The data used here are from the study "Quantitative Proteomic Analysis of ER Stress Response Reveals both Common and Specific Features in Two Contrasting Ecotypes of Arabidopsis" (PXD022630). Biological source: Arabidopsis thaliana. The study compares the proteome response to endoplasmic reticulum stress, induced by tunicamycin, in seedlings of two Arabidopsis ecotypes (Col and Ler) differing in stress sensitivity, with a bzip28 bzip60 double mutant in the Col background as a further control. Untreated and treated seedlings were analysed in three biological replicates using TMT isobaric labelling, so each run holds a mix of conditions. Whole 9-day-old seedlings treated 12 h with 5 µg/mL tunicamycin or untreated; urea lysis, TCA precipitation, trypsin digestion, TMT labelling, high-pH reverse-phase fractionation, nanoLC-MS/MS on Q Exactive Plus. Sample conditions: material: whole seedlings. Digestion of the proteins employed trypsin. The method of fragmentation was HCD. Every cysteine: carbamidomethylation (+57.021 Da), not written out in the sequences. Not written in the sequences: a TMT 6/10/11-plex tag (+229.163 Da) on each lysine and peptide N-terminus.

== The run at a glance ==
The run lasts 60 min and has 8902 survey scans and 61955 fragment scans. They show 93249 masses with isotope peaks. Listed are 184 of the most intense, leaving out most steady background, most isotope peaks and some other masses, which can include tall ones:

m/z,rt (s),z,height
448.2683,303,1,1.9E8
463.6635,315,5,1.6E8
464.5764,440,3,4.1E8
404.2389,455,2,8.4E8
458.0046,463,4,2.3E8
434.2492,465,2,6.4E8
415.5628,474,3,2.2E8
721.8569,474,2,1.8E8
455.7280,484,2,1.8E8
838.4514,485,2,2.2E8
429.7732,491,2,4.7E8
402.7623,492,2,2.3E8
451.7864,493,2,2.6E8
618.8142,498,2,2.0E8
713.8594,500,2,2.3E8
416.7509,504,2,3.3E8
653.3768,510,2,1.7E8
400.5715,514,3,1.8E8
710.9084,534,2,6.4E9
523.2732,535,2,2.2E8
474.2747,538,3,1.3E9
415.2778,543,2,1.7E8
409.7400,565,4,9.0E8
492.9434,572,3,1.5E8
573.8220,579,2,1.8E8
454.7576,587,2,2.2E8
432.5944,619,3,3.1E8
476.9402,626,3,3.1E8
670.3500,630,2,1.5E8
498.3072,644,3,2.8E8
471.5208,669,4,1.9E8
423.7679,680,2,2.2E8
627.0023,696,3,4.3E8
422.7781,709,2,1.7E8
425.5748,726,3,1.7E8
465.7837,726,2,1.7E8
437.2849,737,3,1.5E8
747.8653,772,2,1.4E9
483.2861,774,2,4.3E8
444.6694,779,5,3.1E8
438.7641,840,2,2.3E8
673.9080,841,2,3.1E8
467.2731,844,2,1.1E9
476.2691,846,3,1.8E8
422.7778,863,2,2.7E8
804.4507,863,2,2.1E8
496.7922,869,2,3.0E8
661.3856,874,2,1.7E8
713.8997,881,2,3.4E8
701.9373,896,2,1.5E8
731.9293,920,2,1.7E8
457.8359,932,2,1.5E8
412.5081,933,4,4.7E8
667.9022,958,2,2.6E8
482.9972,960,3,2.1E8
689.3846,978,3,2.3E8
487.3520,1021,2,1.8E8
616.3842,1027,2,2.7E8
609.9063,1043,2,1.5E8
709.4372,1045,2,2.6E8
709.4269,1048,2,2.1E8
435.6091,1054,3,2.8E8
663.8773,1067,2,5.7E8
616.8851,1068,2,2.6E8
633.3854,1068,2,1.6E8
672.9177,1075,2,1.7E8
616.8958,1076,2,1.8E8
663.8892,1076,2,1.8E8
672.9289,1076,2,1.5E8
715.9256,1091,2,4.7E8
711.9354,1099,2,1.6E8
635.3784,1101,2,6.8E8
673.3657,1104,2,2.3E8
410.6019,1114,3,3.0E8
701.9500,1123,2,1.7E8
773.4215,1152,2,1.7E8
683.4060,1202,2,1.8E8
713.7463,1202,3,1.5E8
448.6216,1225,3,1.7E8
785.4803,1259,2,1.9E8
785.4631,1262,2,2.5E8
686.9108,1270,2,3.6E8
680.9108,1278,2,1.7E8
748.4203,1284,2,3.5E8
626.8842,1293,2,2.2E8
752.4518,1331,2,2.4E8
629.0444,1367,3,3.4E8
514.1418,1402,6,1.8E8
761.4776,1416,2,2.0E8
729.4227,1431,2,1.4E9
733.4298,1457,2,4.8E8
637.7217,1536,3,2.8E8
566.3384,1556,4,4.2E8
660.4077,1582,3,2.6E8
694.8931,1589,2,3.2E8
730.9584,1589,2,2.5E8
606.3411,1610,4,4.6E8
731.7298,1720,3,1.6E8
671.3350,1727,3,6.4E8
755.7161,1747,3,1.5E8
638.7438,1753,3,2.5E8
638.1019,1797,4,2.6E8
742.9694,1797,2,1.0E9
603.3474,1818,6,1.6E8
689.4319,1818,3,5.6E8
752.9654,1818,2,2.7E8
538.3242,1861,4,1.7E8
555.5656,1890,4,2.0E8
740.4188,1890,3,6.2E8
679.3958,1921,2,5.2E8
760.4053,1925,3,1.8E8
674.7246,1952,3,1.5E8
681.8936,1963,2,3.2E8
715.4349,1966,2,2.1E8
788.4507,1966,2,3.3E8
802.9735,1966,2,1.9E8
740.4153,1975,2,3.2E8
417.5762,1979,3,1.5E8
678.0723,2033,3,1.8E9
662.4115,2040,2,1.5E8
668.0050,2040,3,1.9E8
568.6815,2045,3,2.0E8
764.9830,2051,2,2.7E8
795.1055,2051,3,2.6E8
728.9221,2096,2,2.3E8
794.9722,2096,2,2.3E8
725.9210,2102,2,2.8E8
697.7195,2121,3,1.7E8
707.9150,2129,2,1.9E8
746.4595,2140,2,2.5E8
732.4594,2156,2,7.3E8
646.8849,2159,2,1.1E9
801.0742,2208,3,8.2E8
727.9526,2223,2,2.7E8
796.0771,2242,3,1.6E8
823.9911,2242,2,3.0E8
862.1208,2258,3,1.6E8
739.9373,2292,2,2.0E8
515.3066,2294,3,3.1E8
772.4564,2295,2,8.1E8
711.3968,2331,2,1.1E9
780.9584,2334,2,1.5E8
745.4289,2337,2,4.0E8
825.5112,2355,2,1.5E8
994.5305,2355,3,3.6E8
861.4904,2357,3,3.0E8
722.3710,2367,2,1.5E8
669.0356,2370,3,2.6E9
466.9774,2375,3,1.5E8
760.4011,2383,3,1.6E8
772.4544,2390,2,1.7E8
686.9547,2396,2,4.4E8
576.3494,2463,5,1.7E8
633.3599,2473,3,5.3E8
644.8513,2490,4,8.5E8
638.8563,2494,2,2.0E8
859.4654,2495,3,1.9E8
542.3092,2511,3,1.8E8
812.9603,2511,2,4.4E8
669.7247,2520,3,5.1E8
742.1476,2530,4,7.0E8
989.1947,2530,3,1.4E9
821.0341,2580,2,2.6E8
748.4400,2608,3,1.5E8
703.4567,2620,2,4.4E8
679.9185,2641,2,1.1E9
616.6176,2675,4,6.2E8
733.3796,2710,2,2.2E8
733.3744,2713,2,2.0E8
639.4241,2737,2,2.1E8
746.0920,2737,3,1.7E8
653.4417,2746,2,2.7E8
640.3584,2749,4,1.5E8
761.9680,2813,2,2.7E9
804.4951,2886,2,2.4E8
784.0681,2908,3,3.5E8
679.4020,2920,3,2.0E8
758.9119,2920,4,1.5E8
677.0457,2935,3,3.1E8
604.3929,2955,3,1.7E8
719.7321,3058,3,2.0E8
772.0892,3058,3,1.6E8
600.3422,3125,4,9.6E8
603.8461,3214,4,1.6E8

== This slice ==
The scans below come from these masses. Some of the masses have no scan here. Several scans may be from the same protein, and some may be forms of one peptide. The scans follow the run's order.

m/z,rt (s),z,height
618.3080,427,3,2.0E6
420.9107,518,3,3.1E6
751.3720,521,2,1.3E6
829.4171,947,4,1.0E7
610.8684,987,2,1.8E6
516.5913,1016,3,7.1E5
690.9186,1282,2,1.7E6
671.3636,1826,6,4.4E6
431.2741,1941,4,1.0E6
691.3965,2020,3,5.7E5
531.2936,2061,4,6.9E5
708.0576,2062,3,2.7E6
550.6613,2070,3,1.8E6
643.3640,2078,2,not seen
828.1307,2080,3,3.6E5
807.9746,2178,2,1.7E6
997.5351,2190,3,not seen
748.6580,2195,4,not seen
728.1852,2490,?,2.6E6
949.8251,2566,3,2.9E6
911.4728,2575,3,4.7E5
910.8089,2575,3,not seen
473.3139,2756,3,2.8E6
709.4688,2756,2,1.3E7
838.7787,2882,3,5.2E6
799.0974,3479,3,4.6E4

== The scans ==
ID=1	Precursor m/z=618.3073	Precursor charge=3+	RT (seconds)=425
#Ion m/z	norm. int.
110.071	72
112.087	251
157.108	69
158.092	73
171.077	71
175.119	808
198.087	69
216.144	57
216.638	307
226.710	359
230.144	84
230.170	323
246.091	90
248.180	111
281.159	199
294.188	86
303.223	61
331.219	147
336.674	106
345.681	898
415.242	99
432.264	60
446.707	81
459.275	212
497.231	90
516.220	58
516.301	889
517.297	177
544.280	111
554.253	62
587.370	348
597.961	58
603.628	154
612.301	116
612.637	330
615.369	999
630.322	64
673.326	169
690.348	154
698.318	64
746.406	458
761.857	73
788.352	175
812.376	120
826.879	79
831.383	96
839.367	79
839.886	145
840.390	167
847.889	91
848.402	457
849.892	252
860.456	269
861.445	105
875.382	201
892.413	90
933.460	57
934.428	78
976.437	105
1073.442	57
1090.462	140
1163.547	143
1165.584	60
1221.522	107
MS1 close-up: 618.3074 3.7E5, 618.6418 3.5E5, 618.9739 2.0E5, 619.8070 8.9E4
Interpretation: TQGVMNTSDEETRR (0.90)
Source protein: Phospholipase D gamma 1 (PLDGAMMA1, Q9T053)
Interpreted peaks:
615.369  b4
345.681  y5 2+
516.301  b3
175.119  y1
746.406  b5
587.370  a4
612.637  p-NH3 3+
230.170  tag ion
216.638  y3 2+
860.456  b6
112.087  imm. R-NH3
459.275  b2
875.382  y7-NH3
281.159  y4 2+
517.297  b3 M+1
788.352  y6-NH3
673.326  y5-NH3
840.390  b13 2+ M+1
690.348  y5
331.219  b1
839.886  b13 2+
1163.547  b9
1090.462  y9-NH3
612.301  p-H2O 3+
544.280  y4-NH3
1221.522  y10-NH3
336.674  y5-H2O 2+
976.437  y8-NH3
861.445  b6 M+1
415.242  y3-NH3
831.383  b13-NH3 2+
497.231  y8 2+
246.091  internal MN
892.413  y7
446.707  y7 2+
158.092  y1-NH3
761.857  y13 2+
157.108  y1-H2O
554.253  y9 2+
303.223  a1
432.264  y3

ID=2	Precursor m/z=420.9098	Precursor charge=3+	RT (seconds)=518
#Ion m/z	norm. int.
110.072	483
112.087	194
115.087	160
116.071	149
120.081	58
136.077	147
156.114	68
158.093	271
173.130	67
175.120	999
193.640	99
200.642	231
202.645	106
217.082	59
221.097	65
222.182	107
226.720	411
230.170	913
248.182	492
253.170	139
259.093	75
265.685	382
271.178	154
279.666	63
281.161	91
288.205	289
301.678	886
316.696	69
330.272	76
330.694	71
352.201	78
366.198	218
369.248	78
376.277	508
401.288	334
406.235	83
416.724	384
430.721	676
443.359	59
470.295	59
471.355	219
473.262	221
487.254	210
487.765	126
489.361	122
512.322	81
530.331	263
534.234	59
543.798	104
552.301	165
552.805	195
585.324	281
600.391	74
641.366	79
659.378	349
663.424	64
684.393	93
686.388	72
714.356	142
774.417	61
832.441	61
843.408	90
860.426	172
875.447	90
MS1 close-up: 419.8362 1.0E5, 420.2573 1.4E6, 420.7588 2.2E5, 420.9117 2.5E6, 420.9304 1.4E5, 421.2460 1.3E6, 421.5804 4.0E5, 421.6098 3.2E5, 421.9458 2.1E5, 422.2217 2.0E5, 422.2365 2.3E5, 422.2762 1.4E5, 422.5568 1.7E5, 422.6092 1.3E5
Interpretation: RTDEELLR (0.90)
Source protein: Probable amino-acid acetyltransferase NAGS1, chloroplastic (NAGS1, Q84JF4) (or a close relative)
Interpreted peaks:
175.120  y1
230.170  tag ion
301.678  b3 2+
430.721  b5 2+
659.378  y5
401.288  y3
288.205  y2
585.324  b3-NH3
158.093  y1-NH3
530.331  y4
366.198  b4 2+
112.087  imm. R-NH3
860.426  b5
271.178  y2-NH3
714.356  b4-NH3
543.798  b7 2+
193.640  b1 2+
875.447  y7
843.408  b5-NH3
512.322  y4-H2O
641.366  y5-H2O
259.093  internal EE
832.441  a5
470.295  b2-NH3
217.082  internal TD

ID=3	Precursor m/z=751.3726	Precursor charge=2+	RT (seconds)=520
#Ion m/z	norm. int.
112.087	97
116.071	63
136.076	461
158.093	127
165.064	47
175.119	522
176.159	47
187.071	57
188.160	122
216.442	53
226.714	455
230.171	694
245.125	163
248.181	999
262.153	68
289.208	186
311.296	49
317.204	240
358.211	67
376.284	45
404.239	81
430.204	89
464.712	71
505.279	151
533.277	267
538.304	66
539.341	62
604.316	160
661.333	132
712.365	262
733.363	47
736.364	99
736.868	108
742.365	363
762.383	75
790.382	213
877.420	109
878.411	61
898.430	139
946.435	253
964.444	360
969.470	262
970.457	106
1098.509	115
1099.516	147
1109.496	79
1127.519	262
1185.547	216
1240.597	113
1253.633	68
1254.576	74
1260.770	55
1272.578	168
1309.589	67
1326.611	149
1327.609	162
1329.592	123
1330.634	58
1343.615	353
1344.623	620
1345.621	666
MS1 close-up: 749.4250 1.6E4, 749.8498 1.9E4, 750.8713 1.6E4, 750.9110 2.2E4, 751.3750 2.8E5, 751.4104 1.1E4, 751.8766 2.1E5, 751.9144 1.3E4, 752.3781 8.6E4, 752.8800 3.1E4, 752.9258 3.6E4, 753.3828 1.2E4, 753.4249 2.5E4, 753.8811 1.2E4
Interpretation: SSEAGESSYLSR (0.90)
Source protein: hypothetical protein (AT9943_LOCUS19641, A0A7G2F972)
Interpreted peaks:
230.171  tag ion
175.119  y1
136.076  imm. Y
742.365  p-H2O 2+
964.444  b8
533.277  b3
969.470  y9
1127.519  b9
712.365  y6
946.435  b8-H2O
317.204  b1
1185.547  y11
790.382  b6
289.208  a1
245.125  y2-NH3
1327.609  b11
604.316  b4
505.279  a3
1099.516  a9
898.430  y8
661.333  b5
158.093  y1-NH3
1098.509  y10
1240.597  b10
877.420  b7
970.457  y9 M+1
112.087  imm. R-NH3
404.239  b2
1109.496  b9-H2O
762.383  a6
262.153  y2
358.211  y3-NH3
538.304  y4
878.411  b7 M+1
187.071  internal GE

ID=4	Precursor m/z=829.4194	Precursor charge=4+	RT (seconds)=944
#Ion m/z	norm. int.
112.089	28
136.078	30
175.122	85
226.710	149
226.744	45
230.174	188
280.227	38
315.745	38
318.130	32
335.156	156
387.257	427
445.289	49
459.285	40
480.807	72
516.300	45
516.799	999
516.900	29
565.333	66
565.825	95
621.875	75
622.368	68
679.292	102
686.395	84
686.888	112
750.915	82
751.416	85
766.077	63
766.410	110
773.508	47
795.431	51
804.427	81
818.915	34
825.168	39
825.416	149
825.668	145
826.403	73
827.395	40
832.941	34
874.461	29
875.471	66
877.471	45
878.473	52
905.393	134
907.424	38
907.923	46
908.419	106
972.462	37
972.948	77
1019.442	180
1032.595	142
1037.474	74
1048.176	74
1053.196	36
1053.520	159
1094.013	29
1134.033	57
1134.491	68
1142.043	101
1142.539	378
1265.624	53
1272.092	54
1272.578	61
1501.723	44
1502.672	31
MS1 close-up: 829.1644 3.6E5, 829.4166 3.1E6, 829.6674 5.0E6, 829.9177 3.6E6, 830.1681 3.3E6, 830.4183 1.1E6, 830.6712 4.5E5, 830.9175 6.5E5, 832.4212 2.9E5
Interpretation: KADGSDPLEEYCKDNPETNECR (0.99)
Source protein: hypothetical protein (AT9943_LOCUS14301, A0A7G2EYL1)
Interpreted peaks:
516.799  b6 2+
387.257  b3 2+
230.174  tag ion
1019.442  y8
335.156  y2
825.416  p-NH3 4+ M+1
825.668  p-NH3 4+ M+2
1032.595  b6
905.393  y7
686.888  b9 2+ M+1
766.410  b14 3+ M+1
679.292  y5
1142.043  y16 2+
751.416  b10 2+ M+1
175.122  y1
686.395  b9 2+
750.915  b10 2+
972.948  y13 2+ M+1
621.875  b8 2+
826.403  y11 2+
622.368  b8 2+ M+1
1134.491  y9
565.333  b7 2+
766.077  b14 3+
773.508  b3
907.923  y12 2+
459.285  b5 2+
825.168  p-NH3 4+
972.462  y13 2+
318.130  y2-NH3
136.078  imm. Y
112.089  imm. R-NH3

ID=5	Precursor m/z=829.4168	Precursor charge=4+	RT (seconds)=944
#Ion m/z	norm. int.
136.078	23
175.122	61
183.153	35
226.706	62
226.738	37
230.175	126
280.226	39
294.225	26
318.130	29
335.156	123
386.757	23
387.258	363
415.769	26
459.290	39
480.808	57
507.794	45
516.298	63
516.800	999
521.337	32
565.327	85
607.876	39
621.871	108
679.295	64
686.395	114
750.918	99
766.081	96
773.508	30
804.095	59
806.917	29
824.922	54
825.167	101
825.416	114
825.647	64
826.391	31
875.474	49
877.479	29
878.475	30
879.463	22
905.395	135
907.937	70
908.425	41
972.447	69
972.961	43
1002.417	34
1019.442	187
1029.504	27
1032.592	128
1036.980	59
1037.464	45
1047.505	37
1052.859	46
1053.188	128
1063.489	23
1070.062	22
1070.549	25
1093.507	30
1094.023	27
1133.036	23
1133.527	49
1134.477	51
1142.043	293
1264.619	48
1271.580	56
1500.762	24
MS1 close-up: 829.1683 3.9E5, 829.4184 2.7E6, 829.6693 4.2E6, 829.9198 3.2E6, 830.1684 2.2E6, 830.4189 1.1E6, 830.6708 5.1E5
The same precursor as scan 4 and at about the same time. Shared peaks include that scan's y2, y5, y7, y8, y9, y11 2+, y13 2+ and y16 2+.
Interpretation: KADGSDPLEEYCKDNPETNECR (0.99)
Source protein: hypothetical protein (AT9943_LOCUS14301, A0A7G2EYL1)
Interpreted peaks:
516.800  b6 2+
387.258  b3 2+
1142.043  y16 2+
1019.442  y8
905.395  y7
1032.592  b6
230.175  tag ion
335.156  y2
825.416  p-NH3 4+ M+1
686.395  b9 2+
621.871  b8 2+
825.167  p-NH3 4+
750.918  b10 2+
766.081  b14 3+
565.327  b7 2+
972.447  y13 2+
679.295  y5
175.122  y1
1036.980  y14 2+
804.095  b15 3+
1271.580  y19 2+
824.922  p-H2O 4+
1134.477  y9
1133.527  y16-NH3 2+
507.794  b6-H2O 2+
1037.464  y14 2+ M+1
972.961  y13 2+ M+1
459.290  b5 2+
1047.505  b21 3+
1002.417  y8-NH3
826.391  y11 2+
773.508  b3
1093.507  y15 2+
318.130  y2-NH3
1094.023  y15 2+ M+1
294.225  b1 2+
415.769  b4 2+
136.078  imm. Y
1133.036  y16-H2O 2+
879.463  b17 3+

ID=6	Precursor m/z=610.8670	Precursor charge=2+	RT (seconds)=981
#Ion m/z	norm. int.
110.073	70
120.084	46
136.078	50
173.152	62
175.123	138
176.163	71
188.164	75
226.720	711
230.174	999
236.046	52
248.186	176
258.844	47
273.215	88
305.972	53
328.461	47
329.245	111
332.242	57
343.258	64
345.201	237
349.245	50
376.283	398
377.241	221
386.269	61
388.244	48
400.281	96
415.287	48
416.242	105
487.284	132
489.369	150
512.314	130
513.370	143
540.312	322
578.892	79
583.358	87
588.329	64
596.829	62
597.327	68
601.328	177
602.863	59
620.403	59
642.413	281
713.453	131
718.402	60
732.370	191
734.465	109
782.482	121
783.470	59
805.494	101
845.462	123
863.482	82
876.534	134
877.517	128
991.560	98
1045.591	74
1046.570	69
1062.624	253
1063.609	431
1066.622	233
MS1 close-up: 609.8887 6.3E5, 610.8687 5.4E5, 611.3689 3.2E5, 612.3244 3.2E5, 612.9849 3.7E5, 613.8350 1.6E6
Interpretation: DAANMLK (0.99)
Source protein: 1,4-dihydroxy-2-naphthoyl-CoA thioesterase 1 (DHNAT1, Q9SX65)
Interpreted peaks:
230.174  tag ion
376.283  y1
345.201  b1
732.370  b5
601.328  b4
489.369  y2
876.534  y6
487.284  b3
845.462  b6
734.465  y4
416.242  b2
805.494  y5
620.403  y3
388.244  a2

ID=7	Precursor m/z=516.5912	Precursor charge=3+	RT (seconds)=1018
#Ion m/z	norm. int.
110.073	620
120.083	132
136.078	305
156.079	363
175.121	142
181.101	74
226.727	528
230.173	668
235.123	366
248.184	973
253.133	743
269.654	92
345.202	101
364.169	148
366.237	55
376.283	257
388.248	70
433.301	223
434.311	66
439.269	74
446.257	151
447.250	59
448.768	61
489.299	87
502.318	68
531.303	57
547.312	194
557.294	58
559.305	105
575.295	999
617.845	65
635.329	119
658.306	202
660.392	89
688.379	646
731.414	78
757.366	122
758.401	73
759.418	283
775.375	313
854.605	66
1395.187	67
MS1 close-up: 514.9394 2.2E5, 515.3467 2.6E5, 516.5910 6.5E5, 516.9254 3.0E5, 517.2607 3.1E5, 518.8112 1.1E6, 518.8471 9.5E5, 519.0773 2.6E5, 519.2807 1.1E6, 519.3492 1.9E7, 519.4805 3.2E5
Interpretation: DTEIAMGGYQPH (0.99)
Source protein: Phospholipase D gamma 1 (PLDGAMMA1, Q9T053) (or a close relative)
Interpreted peaks:
575.295  b3
253.133  y2
230.173  tag ion
688.379  b4
110.073  imm. H
235.123  y2-H2O
156.079  y1
136.078  imm. Y
759.418  b5
658.306  y6
364.169  y3-NH3
345.202  b1
660.392  a4
731.414  a5

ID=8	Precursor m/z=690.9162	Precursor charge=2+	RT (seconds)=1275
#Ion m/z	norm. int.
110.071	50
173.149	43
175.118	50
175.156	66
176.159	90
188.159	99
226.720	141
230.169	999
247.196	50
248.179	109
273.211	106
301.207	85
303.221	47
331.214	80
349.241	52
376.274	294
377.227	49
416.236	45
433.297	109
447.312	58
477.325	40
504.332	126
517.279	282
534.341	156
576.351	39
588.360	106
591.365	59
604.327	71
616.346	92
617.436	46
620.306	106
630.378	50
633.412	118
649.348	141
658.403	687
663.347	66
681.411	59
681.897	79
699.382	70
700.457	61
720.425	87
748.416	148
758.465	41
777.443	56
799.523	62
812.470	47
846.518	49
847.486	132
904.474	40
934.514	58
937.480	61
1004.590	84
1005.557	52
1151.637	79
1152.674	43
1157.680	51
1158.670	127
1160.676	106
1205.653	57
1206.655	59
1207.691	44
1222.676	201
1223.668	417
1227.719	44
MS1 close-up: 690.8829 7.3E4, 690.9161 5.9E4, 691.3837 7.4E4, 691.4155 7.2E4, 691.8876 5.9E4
Interpretation: FGTNVVSAK (0.90)
Source protein: AP-2 complex subunit alpha-2 (ALPHAC-AD, Q8LPK4)
Interpreted peaks:
230.169  tag ion
376.274  y1
534.341  y3
748.416  b5
649.348  b4
847.486  b6
633.412  y4
720.425  a5
1004.590  y8
447.312  y2
934.514  b7
1005.557  b8
349.241  a1
846.518  y6

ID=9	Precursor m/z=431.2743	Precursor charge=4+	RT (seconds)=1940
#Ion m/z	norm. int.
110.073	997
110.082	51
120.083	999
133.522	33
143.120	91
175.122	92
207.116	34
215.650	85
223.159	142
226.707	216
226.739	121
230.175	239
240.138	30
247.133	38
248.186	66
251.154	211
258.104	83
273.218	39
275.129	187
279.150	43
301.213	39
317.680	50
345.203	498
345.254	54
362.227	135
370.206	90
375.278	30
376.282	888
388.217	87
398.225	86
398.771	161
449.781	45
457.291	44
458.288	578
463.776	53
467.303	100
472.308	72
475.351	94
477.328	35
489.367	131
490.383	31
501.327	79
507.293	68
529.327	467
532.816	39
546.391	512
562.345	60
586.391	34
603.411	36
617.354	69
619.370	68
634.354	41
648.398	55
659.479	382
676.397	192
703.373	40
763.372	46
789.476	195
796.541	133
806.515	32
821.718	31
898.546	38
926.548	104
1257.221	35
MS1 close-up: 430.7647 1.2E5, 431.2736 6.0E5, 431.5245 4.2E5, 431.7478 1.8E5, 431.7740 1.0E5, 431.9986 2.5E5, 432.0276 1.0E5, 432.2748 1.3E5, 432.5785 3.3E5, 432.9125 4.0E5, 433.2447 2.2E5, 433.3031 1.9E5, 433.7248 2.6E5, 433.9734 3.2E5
Interpretation: DIAFLHHLGIK (0.99)
Source protein: Probable amino-acid acetyltransferase NAGS1, chloroplastic (NAGS1, Q84JF4)
Interpreted peaks:
120.083  imm. F
110.073  imm. H
376.282  y1
458.288  b2
546.391  y3
345.203  b1
529.327  b3
659.479  y4
230.175  tag ion
251.154  internal LH
789.476  b5
676.397  b4
275.129  internal HH
398.771  y5 2+
223.159  internal LH-CO
796.541  y5
489.367  y2
926.548  b6
467.303  y6 2+
388.217  internal LHH
398.225  internal FLH
501.327  a3
617.354  b9 2+
648.398  a4
463.776  b6 2+
247.133  internal HH-CO
898.546  a6

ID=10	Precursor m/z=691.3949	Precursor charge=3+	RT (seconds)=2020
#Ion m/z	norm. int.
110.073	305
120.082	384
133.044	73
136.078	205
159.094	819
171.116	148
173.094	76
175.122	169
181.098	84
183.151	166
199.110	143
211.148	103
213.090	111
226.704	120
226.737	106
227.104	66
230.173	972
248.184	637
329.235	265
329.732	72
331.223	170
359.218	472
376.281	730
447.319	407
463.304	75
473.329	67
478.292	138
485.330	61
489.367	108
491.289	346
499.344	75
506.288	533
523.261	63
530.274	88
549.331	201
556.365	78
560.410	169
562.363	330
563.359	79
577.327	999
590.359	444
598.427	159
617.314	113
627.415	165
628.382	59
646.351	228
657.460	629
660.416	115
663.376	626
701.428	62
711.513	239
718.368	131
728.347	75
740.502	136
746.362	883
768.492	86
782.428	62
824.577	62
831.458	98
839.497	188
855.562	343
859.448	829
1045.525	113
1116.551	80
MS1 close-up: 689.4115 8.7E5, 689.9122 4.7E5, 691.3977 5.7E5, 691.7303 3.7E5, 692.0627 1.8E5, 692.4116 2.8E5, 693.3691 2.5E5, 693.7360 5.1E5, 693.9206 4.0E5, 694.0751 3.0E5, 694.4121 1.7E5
Interpretation: DANSELWATPTPLAK (0.50); alternatively DANSEIWATPTPLAK (0.50)
Source protein: hypothetical protein (AT9943_LOCUS19641, A0A7G2F972)
Interpreted peaks (best match):
230.173  tag ion
746.362  b5
859.448  b6
159.094  imm. W
376.281  y1
657.460  y4
447.319  y2
855.562  y6
329.235  y4 2+
560.410  y3
740.502  y5-H2O
718.368  a5
1045.525  b7
617.314  b4
831.458  a6
530.274  b3
1116.551  b8
728.347  b5-H2O
329.732  y4 2+ M+1

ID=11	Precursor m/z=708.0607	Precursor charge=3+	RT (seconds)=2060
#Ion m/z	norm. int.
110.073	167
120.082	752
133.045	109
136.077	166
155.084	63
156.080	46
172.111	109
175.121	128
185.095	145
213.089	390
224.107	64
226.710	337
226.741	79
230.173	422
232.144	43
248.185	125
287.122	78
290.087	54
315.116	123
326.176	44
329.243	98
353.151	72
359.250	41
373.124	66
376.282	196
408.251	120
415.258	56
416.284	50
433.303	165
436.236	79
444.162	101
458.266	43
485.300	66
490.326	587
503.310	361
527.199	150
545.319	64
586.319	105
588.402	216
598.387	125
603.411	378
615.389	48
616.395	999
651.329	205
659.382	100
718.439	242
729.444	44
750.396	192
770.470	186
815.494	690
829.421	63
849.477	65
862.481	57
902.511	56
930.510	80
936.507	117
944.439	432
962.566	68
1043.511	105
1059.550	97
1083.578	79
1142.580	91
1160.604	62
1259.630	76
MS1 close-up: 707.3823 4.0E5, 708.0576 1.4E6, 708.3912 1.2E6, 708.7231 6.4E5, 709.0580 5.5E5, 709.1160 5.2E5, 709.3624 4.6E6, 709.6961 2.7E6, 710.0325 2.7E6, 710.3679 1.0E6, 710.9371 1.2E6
Interpretation: VSSLPGCETFPDLGGK (0.99)
Source protein: Phospholipase D gamma 1 (PLDGAMMA1, Q9T053) (or a close relative)
Interpreted peaks:
616.395  b4
120.082  imm. F
815.494  y6
490.326  y3
230.173  tag ion
213.089  internal PD
603.411  y4
503.310  b3
718.439  y5
588.402  a4
376.282  y1
770.470  b6
433.303  y2
185.095  internal PD-CO
598.387  b4-H2O
315.116  internal PGC
408.251  y6 2+
133.045  imm. C(cam)
444.162  internal PGCE
329.243  b1
1059.550  b8
1142.580  b9-H2O
930.510  b7
962.566  y7
485.300  b3-H2O
155.084  internal PG
1160.604  b9
902.511  a7
290.087  internal CE
326.176  internal PDL

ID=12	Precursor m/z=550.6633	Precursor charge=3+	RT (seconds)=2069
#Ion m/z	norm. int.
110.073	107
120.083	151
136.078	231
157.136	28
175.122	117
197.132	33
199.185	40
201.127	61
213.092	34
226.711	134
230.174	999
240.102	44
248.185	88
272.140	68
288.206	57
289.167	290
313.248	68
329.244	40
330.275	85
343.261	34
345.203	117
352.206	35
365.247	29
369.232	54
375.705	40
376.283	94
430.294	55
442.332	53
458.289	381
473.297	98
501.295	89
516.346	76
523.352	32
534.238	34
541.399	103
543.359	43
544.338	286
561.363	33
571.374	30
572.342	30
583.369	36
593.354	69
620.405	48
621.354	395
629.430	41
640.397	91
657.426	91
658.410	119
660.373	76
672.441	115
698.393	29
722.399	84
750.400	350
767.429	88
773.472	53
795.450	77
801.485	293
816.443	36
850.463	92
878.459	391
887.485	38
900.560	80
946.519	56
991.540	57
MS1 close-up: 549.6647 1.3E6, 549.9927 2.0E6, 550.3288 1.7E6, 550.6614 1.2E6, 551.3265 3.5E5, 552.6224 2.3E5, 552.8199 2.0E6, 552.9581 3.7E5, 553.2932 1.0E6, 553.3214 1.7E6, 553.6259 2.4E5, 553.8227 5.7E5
Interpretation: LDLSPVPDTIPPR selected as M+1 (0.99)
Source protein: AP-2 complex subunit alpha-2 (ALPHAC-AD, Q8LPK4) (or a close relative)
Interpreted peaks:
230.174  tag ion
458.289  b2
658.410  b4
175.122  y1
640.397  b4-H2O
795.450  y7
430.294  a2
369.232  y3
583.369  y5
352.206  y3-NH3
343.261  b1
571.374  b3
698.393  y6

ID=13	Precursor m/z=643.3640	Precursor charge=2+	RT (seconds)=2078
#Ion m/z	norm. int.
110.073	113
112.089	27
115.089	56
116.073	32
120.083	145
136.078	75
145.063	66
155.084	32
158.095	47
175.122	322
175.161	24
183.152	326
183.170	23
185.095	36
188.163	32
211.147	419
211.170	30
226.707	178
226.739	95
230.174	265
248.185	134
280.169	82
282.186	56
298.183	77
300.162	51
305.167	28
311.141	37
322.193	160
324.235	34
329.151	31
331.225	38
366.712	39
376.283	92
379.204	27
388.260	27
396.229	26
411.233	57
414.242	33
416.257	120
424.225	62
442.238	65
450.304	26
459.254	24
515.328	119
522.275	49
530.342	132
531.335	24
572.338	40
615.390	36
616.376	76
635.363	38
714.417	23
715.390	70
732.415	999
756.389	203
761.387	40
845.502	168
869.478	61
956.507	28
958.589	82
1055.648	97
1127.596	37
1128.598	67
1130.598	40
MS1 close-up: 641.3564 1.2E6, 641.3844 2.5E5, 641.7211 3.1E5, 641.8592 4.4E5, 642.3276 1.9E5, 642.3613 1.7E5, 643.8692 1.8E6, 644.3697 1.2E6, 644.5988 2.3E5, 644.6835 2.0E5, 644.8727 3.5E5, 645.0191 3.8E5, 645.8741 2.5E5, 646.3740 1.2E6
Interpretation: TFYDLLER (0.99)
Source protein: hypothetical protein (AT9943_LOCUS14301, A0A7G2EYL1) (or a close relative)
Interpreted peaks:
175.122  y1
230.174  tag ion
756.389  b4
120.083  imm. F
530.342  y4
136.078  imm. Y
869.478  b5
158.095  y1-NH3
331.225  b1
112.089  imm. R-NH3
450.304  a2

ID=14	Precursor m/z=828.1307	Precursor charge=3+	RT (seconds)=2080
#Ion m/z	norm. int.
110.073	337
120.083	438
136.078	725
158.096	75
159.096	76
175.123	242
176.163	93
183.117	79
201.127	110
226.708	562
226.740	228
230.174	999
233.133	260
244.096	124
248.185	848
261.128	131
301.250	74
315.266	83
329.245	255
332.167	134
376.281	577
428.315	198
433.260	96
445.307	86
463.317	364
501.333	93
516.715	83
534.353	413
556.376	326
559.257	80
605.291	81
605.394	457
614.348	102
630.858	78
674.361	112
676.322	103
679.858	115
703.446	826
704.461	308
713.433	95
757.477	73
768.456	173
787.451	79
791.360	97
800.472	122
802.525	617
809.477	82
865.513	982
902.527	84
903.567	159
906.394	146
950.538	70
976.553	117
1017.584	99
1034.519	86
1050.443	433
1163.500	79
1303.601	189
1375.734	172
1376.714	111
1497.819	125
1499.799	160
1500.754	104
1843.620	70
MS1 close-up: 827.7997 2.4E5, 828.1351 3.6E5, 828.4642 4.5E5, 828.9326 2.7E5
Interpretation: VVQFVTNNEDLQPYAASK selected as M+1 (0.95)
Source protein: AP-2 complex subunit alpha-2 (ALPHAC-AD, Q8LPK4) (or a close relative)
Interpreted peaks:
230.174  tag ion
865.513  y6
703.446  b4
136.078  imm. Y
802.525  b5
376.281  y1
605.394  y4
120.083  imm. F
534.353  y3
463.317  y2
556.376  b3
704.461  b4 M+1
233.133  internal PY-CO
329.245  b1
428.315  b2
768.456  y5
1375.734  b10
903.567  b6
332.167  internal PYA
261.128  internal PY
244.096  internal NE
976.553  y7-NH3
201.127  internal VT
433.260  y6 2+
445.307  y2-H2O
183.117  internal VT-H2O
301.250  a1

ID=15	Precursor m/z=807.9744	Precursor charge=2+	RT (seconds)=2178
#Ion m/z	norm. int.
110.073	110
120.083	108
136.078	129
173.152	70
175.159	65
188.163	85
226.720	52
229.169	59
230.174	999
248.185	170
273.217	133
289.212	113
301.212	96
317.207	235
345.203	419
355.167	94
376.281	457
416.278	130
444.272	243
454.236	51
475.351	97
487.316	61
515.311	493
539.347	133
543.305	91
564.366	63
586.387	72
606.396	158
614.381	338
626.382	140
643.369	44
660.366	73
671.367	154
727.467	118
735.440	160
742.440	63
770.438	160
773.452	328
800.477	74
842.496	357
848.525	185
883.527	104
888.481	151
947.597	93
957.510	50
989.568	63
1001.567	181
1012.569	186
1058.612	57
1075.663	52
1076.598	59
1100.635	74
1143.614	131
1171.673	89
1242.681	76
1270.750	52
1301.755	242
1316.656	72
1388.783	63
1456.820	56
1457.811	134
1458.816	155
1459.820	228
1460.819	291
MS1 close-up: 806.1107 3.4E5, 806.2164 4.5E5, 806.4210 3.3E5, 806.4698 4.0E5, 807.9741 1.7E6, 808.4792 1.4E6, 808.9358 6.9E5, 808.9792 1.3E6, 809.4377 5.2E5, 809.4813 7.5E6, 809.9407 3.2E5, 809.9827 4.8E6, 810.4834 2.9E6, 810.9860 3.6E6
Interpretation: DVAVLDFSYK (0.99)
Source protein: AP-2 complex subunit alpha-2 (ALPHAC-AD, Q8LPK4) (or a close relative)
Interpreted peaks:
230.174  tag ion
515.311  b3
376.281  y1
345.203  b1
842.496  b6
614.381  b4
773.452  y4
444.272  b2
317.207  a1
1001.567  y6
888.481  y5
626.382  y3
539.347  y2
416.278  a2
136.078  imm. Y
727.467  b5
120.083  imm. F
1171.673  y8
1100.635  y7
586.387  a4
989.568  b7
487.316  a3
1076.598  b8
1270.750  y9

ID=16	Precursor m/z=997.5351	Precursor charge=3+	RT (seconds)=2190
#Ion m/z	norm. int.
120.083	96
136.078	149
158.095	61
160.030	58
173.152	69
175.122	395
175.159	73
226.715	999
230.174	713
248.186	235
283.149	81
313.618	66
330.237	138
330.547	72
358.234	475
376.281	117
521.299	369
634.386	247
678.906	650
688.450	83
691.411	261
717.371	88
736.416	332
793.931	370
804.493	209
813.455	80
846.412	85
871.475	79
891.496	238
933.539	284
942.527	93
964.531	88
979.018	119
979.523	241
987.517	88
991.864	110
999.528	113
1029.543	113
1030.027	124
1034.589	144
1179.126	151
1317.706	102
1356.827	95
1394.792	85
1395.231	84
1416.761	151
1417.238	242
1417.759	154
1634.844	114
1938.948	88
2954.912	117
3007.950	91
Interpretation: QYLGLETPASDDDKGALSSVFYR (0.99)
Source protein: Malonyl-CoA decarboxylase family protein (AXX17_At4g06120, A0A178UST6)
Interpreted peaks:
230.174  tag ion
678.906  y10 2+
358.234  b1
175.122  y1
793.931  y12 2+
521.299  b2
736.416  y11 2+
933.539  b6
691.411  b4
634.386  b3
979.523  y16 2+ M+1
804.493  b5
1179.126  y20 2+
136.078  imm. Y
1034.589  b7
330.237  a1
1030.027  y17 2+ M+1
979.018  y16 2+
999.528  y9
1029.543  y17 2+
991.864  p-NH3 3+
120.083  imm. F
1356.827  y10
942.527  y8
987.517  b14-H2O 2+
871.475  y7
158.095  y1-NH3

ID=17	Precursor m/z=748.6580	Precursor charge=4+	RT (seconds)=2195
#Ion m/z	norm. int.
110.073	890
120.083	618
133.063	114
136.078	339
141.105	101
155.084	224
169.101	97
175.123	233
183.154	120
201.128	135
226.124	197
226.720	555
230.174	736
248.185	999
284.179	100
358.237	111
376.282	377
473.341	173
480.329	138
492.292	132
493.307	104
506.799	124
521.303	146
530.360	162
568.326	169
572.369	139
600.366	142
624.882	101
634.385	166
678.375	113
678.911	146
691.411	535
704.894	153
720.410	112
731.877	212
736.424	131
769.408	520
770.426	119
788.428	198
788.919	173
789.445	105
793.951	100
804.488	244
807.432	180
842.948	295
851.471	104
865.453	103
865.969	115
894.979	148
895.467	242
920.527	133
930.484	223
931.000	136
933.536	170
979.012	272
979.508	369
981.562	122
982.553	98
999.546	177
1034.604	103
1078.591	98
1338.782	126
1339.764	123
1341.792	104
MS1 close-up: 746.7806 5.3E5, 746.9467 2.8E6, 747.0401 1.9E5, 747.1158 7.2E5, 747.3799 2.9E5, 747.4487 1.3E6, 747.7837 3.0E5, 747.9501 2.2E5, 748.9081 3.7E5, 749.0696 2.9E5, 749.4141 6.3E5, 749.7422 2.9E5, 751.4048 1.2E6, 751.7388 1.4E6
Interpretation: QYLGLETPASDDDKGALSSVFYR selected as M+1 (0.99)
Source protein: Malonyl-CoA decarboxylase family protein (AXX17_At4g06120, A0A178UST6)
Interpreted peaks:
230.174  tag ion
120.083  imm. F
691.411  b4
979.508  y16 2+ M+1
136.078  imm. Y
842.948  y13-NH3 2+
979.012  y16 2+
804.488  b5
895.467  y14 2+ M+1
175.123  y1
930.484  y15 2+
999.546  y9
933.536  b6
634.385  b3
894.979  y14 2+
521.303  b2
678.911  y10 2+
931.000  y15 2+ M+1
736.424  y11 2+
1338.782  y10-H2O
1339.764  y10-NH3
981.562  y9-H2O
358.237  b1
493.307  a2
851.471  y13 2+
1034.604  b7
793.951  y12 2+
982.553  y9-H2O M+1

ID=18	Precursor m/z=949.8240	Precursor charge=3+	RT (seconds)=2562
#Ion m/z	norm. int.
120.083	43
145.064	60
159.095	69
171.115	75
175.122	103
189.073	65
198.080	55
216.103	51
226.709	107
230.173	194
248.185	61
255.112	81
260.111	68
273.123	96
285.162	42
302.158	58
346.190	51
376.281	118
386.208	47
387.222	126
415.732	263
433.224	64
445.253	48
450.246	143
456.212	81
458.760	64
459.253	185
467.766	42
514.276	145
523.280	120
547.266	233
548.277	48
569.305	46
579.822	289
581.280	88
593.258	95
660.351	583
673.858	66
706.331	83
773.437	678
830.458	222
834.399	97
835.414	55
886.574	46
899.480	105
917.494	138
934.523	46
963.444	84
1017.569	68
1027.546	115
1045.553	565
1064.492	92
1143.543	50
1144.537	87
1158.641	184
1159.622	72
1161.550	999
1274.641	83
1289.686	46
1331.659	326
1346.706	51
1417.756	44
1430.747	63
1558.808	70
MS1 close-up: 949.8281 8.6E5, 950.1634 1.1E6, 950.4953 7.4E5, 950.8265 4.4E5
Interpretation: DSDIIGSQIMGAVGIPTEQLCSGNR (0.99)
Source protein: Phospholipase D gamma 1 (PLDGAMMA1, Q9T053)
Interpreted peaks:
1161.550  y10
773.437  b5
660.351  b4
1045.553  b8
1331.659  y12
547.266  b3
830.458  b6
230.173  tag ion
1158.641  b9
917.494  b7
1027.546  b8-H2O
899.480  b7-H2O
175.122  y1
834.399  y7
273.123  internal GSQ
593.258  y5
1064.492  y9
581.280  y10 2+
1144.537  y10-NH3
963.444  y8
1274.641  y11
255.112  internal GSQ-H2O
456.212  internal PTEQ
171.115  internal IG
260.111  internal MGA
1017.569  a8
189.073  internal MG
433.224  y4
145.064  internal GS
302.158  internal IMG
835.414  y7 M+1
346.190  y3
216.103  internal SQ
1346.706  b11
1143.543  y10-H2O
548.277  b3 M+1
386.208  internal IGSQ
1289.686  b10
569.305  internal PTEQL
1417.756  b12
285.162  internal GAVG

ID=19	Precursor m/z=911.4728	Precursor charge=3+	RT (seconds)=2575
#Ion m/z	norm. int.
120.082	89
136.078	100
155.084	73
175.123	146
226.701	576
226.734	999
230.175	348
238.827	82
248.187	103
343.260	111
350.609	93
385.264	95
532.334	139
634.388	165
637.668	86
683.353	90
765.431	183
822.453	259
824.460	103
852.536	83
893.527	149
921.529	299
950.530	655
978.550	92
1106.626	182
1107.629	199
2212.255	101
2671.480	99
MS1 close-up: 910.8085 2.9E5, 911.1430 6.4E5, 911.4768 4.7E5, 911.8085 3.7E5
Interpretation: LYQMGVGSGNECVGVPGTYFPLR selected as M+2 (0.90); alternatively LYQMGVGSGN[Deamidated]ECVGVPGTYFPLR selected as M+1 (0.10)
Source protein: Phospholipase D gamma 1 (PLDGAMMA1, Q9T053)
Interpreted peaks (best match):
950.530  y8
230.175  tag ion
921.529  b6
822.453  b5
1107.629  y10 M+1
765.431  b4
1106.626  y10
634.388  b3
893.527  a6
175.123  y1
532.334  y4
343.260  b1
136.078  imm. Y
385.264  y3
978.550  b7
120.082  imm. F
155.084  internal PG

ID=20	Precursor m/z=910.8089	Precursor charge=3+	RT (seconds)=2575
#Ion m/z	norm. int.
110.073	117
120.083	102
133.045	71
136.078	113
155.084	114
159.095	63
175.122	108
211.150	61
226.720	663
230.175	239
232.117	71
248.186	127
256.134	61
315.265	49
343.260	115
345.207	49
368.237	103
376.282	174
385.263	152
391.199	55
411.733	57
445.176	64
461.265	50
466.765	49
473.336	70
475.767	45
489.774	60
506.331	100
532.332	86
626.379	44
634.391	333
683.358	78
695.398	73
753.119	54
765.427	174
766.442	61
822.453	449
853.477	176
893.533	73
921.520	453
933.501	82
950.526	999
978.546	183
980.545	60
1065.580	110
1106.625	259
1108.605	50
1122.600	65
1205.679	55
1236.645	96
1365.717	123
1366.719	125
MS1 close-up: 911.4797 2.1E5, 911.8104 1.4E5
Interpretation: LYQMGVGSGNECVGVPGTYFPLR (0.99)
Source protein: Phospholipase D gamma 1 (PLDGAMMA1, Q9T053)
Interpreted peaks:
950.526  y8
921.520  b6
822.453  b5
634.391  b3
1106.625  y10
230.175  tag ion
978.546  b7
853.477  y7
765.427  b4
385.263  y3
1365.717  p 2+
343.260  b1
155.084  internal PG
136.078  imm. Y
1065.580  b8
175.122  y1
368.237  y3-NH3
120.083  imm. F
506.331  b2
1236.645  b10
532.332  y4
933.501  y8-NH3
683.358  y12 2+
893.533  a6
695.398  y5
133.045  imm. C(cam)
1122.600  b9
256.134  internal PGT
766.442  b4 M+1
211.150  internal PL
1205.679  y11
466.765  y8-H2O 2+
315.265  a1
475.767  y8 2+

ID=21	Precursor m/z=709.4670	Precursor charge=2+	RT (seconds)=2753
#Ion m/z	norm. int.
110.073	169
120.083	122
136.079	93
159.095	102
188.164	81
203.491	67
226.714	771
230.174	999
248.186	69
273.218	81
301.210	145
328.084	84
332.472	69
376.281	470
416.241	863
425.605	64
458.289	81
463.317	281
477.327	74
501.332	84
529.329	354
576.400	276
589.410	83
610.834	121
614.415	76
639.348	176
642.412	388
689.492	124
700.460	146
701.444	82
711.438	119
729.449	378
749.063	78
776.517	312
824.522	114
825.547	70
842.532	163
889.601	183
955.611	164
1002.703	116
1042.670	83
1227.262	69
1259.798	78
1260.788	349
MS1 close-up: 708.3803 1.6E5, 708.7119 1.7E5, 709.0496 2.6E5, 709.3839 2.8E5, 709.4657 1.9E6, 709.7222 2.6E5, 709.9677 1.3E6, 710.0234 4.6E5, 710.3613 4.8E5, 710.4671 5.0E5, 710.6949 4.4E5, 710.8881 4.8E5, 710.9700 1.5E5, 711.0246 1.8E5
Interpretation: ADLLSILSK (0.99)
Source protein: Malonyl-CoA decarboxylase family protein (AXX17_At4g06120, A0A178UST6)
Interpreted peaks:
230.174  tag ion
416.241  b2
376.281  y1
642.412  b4
729.449  b5
529.329  b3
776.517  y5
463.317  y2
576.400  y3
889.601  y6
955.611  b7
842.532  b6
700.460  p-H2O 2+
301.210  b1
689.492  y4
711.438  b5-H2O
1002.703  y7
824.522  b6-H2O
501.332  a3
1042.670  b8
701.444  a5
273.218  a1
614.415  a4

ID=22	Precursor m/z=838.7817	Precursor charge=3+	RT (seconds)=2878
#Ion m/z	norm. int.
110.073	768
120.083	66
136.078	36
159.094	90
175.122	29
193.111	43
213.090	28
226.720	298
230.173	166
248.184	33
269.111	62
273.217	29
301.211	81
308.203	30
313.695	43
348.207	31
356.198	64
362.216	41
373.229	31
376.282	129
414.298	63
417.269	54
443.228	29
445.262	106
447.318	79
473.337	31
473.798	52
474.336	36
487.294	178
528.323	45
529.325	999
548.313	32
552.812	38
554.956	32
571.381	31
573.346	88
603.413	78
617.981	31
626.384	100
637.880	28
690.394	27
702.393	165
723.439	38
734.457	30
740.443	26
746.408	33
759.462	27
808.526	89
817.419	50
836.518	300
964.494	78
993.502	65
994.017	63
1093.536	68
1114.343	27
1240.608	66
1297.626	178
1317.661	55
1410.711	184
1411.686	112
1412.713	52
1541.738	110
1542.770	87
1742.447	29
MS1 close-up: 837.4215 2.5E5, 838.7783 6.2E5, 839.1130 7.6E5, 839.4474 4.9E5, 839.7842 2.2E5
Interpretation: AIDPPLHMLGFEFDELSPTR (0.99)
Source protein: 1,4-dihydroxy-2-naphthoyl-CoA thioesterase 1 (DHNAT1, Q9SX65)
Interpreted peaks:
529.325  b3
110.073  imm. H
836.518  b6
1410.711  y12
487.294  b7 2+
1297.626  y11
230.173  tag ion
702.393  y6
1541.738  y13
445.262  internal PPLH
626.384  b4
808.526  a6
573.346  y5
301.211  b1
964.494  y8
1093.536  y9
1240.608  y10
120.083  imm. F
993.502  y17 2+
356.198  y3-NH3
994.017  y17 2+ M+1
414.298  b2
269.111  internal HM
817.419  y7
723.439  b5
552.812  b8 2+
373.229  y3
348.207  internal PLH
308.203  internal PPL
175.122  y1
273.217  a1
443.228  y4-NH3
637.880  b10 2+
213.090  internal DP

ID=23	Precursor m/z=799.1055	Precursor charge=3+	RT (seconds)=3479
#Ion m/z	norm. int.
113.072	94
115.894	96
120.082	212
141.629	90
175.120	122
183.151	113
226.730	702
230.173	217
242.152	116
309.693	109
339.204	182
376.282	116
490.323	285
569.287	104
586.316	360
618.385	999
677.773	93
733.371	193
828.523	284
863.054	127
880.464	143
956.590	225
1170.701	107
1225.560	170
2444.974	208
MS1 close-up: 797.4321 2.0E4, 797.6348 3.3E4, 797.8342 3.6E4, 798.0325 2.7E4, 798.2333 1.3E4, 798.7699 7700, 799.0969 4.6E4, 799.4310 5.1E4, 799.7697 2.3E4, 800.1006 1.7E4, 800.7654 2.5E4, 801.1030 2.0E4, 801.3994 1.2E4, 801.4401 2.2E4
Interpretation: FLQPLQLTSEEFFPQWR (0.99)
Source protein: AP-2 complex subunit alpha-2 (ALPHAC-AD, Q8LPK4) (or a close relative)
Interpreted peaks:
618.385  b3
586.316  y4
490.323  b2
828.523  b5
956.590  b6
230.173  tag ion
120.082  imm. F
733.371  y5
339.204  internal LQP
1225.560  y9
880.464  y6
175.120  y1
242.152  internal LQ
1170.701  b8
569.287  y4-NH3

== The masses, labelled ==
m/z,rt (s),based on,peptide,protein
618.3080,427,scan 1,TQGVMNTSDEETRR,PLDGAMMA1
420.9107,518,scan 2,RTDEELLR,NAGS1 (or a close relative)
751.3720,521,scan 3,SSEAGESSYLSR,hypothetical protein (A0A7G2F972)
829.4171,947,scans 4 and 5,KADGSDPLEEYCKDNPETNECR,hypothetical protein (A0A7G2EYL1)
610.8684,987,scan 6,DAANMLK,DHNAT1
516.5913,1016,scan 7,DTEIAMGGYQPH,PLDGAMMA1 (or a close relative)
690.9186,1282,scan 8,FGTNVVSAK,ALPHAC-AD
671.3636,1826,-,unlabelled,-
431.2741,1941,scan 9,DIAFLHHLGIK,NAGS1
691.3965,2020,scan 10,DANSELWATPTPLAK (I or L uncertain),hypothetical protein (A0A7G2F972)
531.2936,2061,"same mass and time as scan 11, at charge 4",VSSLPGCETFPDLGGK,PLDGAMMA1 (or a close relative)
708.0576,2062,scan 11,VSSLPGCETFPDLGGK,PLDGAMMA1 (or a close relative)
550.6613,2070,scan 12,LDLSPVPDTIPPR selected as M+1,ALPHAC-AD (or a close relative)
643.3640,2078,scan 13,TFYDLLER,hypothetical protein (A0A7G2EYL1) (or a close relative)
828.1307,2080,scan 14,VVQFVTNNEDLQPYAASK selected as M+1,ALPHAC-AD (or a close relative)
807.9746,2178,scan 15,DVAVLDFSYK,ALPHAC-AD (or a close relative)
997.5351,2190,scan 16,QYLGLETPASDDDKGALSSVFYR,Malonyl-CoA decarboxylase family protein (A0A178UST6)
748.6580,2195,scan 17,QYLGLETPASDDDKGALSSVFYR selected as M+1,Malonyl-CoA decarboxylase family protein (A0A178UST6)
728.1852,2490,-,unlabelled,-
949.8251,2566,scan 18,DSDIIGSQIMGAVGIPTEQLCSGNR,PLDGAMMA1
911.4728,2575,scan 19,LYQMGVGSGNECVGVPGTYFPLR selected as M+2,PLDGAMMA1
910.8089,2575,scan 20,LYQMGVGSGNECVGVPGTYFPLR,PLDGAMMA1
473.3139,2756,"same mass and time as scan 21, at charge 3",ADLLSILSK,Malonyl-CoA decarboxylase family protein (A0A178UST6)
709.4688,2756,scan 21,ADLLSILSK,Malonyl-CoA decarboxylase family protein (A0A178UST6)
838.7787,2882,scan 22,AIDPPLHMLGFEFDELSPTR,DHNAT1
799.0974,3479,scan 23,FLQPLQLTSEEFFPQWR,ALPHAC-AD (or a close relative)

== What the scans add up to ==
- Scans 1, 7, 11, 18, 19 and 20: 5 peptides of Phospholipase D gamma 1 (PLDGAMMA1, Q9T053). These scans cover residues 134-158, 193-215, 321-334, 737-748 and 829-844 of its 858 residues. 2 of the peptides could also come from a close relative.
- Scans 2 and 9: 2 peptides of Probable amino-acid acetyltransferase NAGS1, chloroplastic (NAGS1, Q84JF4). These scans cover residues 116-126 and 475-482 of its 609 residues. 1 of the peptides could also come from a close relative.
- Scans 3 and 10: 2 peptides of hypothetical protein (AT9943_LOCUS19641, A0A7G2F972). These scans cover residues 257-271 and 430-441 of its 769 residues.
- Scans 4, 5 and 13: 2 peptides of hypothetical protein (AT9943_LOCUS14301, A0A7G2EYL1). These scans cover residues 47-54 and 195-216 of its 220 residues. 1 of the peptides could also come from a close relative.
- Scans 6 and 22: 2 peptides of 1,4-dihydroxy-2-naphthoyl-CoA thioesterase 1 (DHNAT1, Q9SX65). These scans cover residues 10-29 and 145-151 of its 156 residues.
- Scans 8, 12, 14, 15 and 23: 5 peptides of AP-2 complex subunit alpha-2 (ALPHAC-AD, Q8LPK4). These scans cover residues 454-471, 799-811, 828-846 and 856-872 of its 1013 residues. 4 of the peptides could also come from a close relative.
- Scans 16, 17 and 21: 2 peptides of Malonyl-CoA decarboxylase family protein (AXX17_At4g06120, A0A178UST6). These scans cover residues 120-142 and 177-185 of its 518 residues.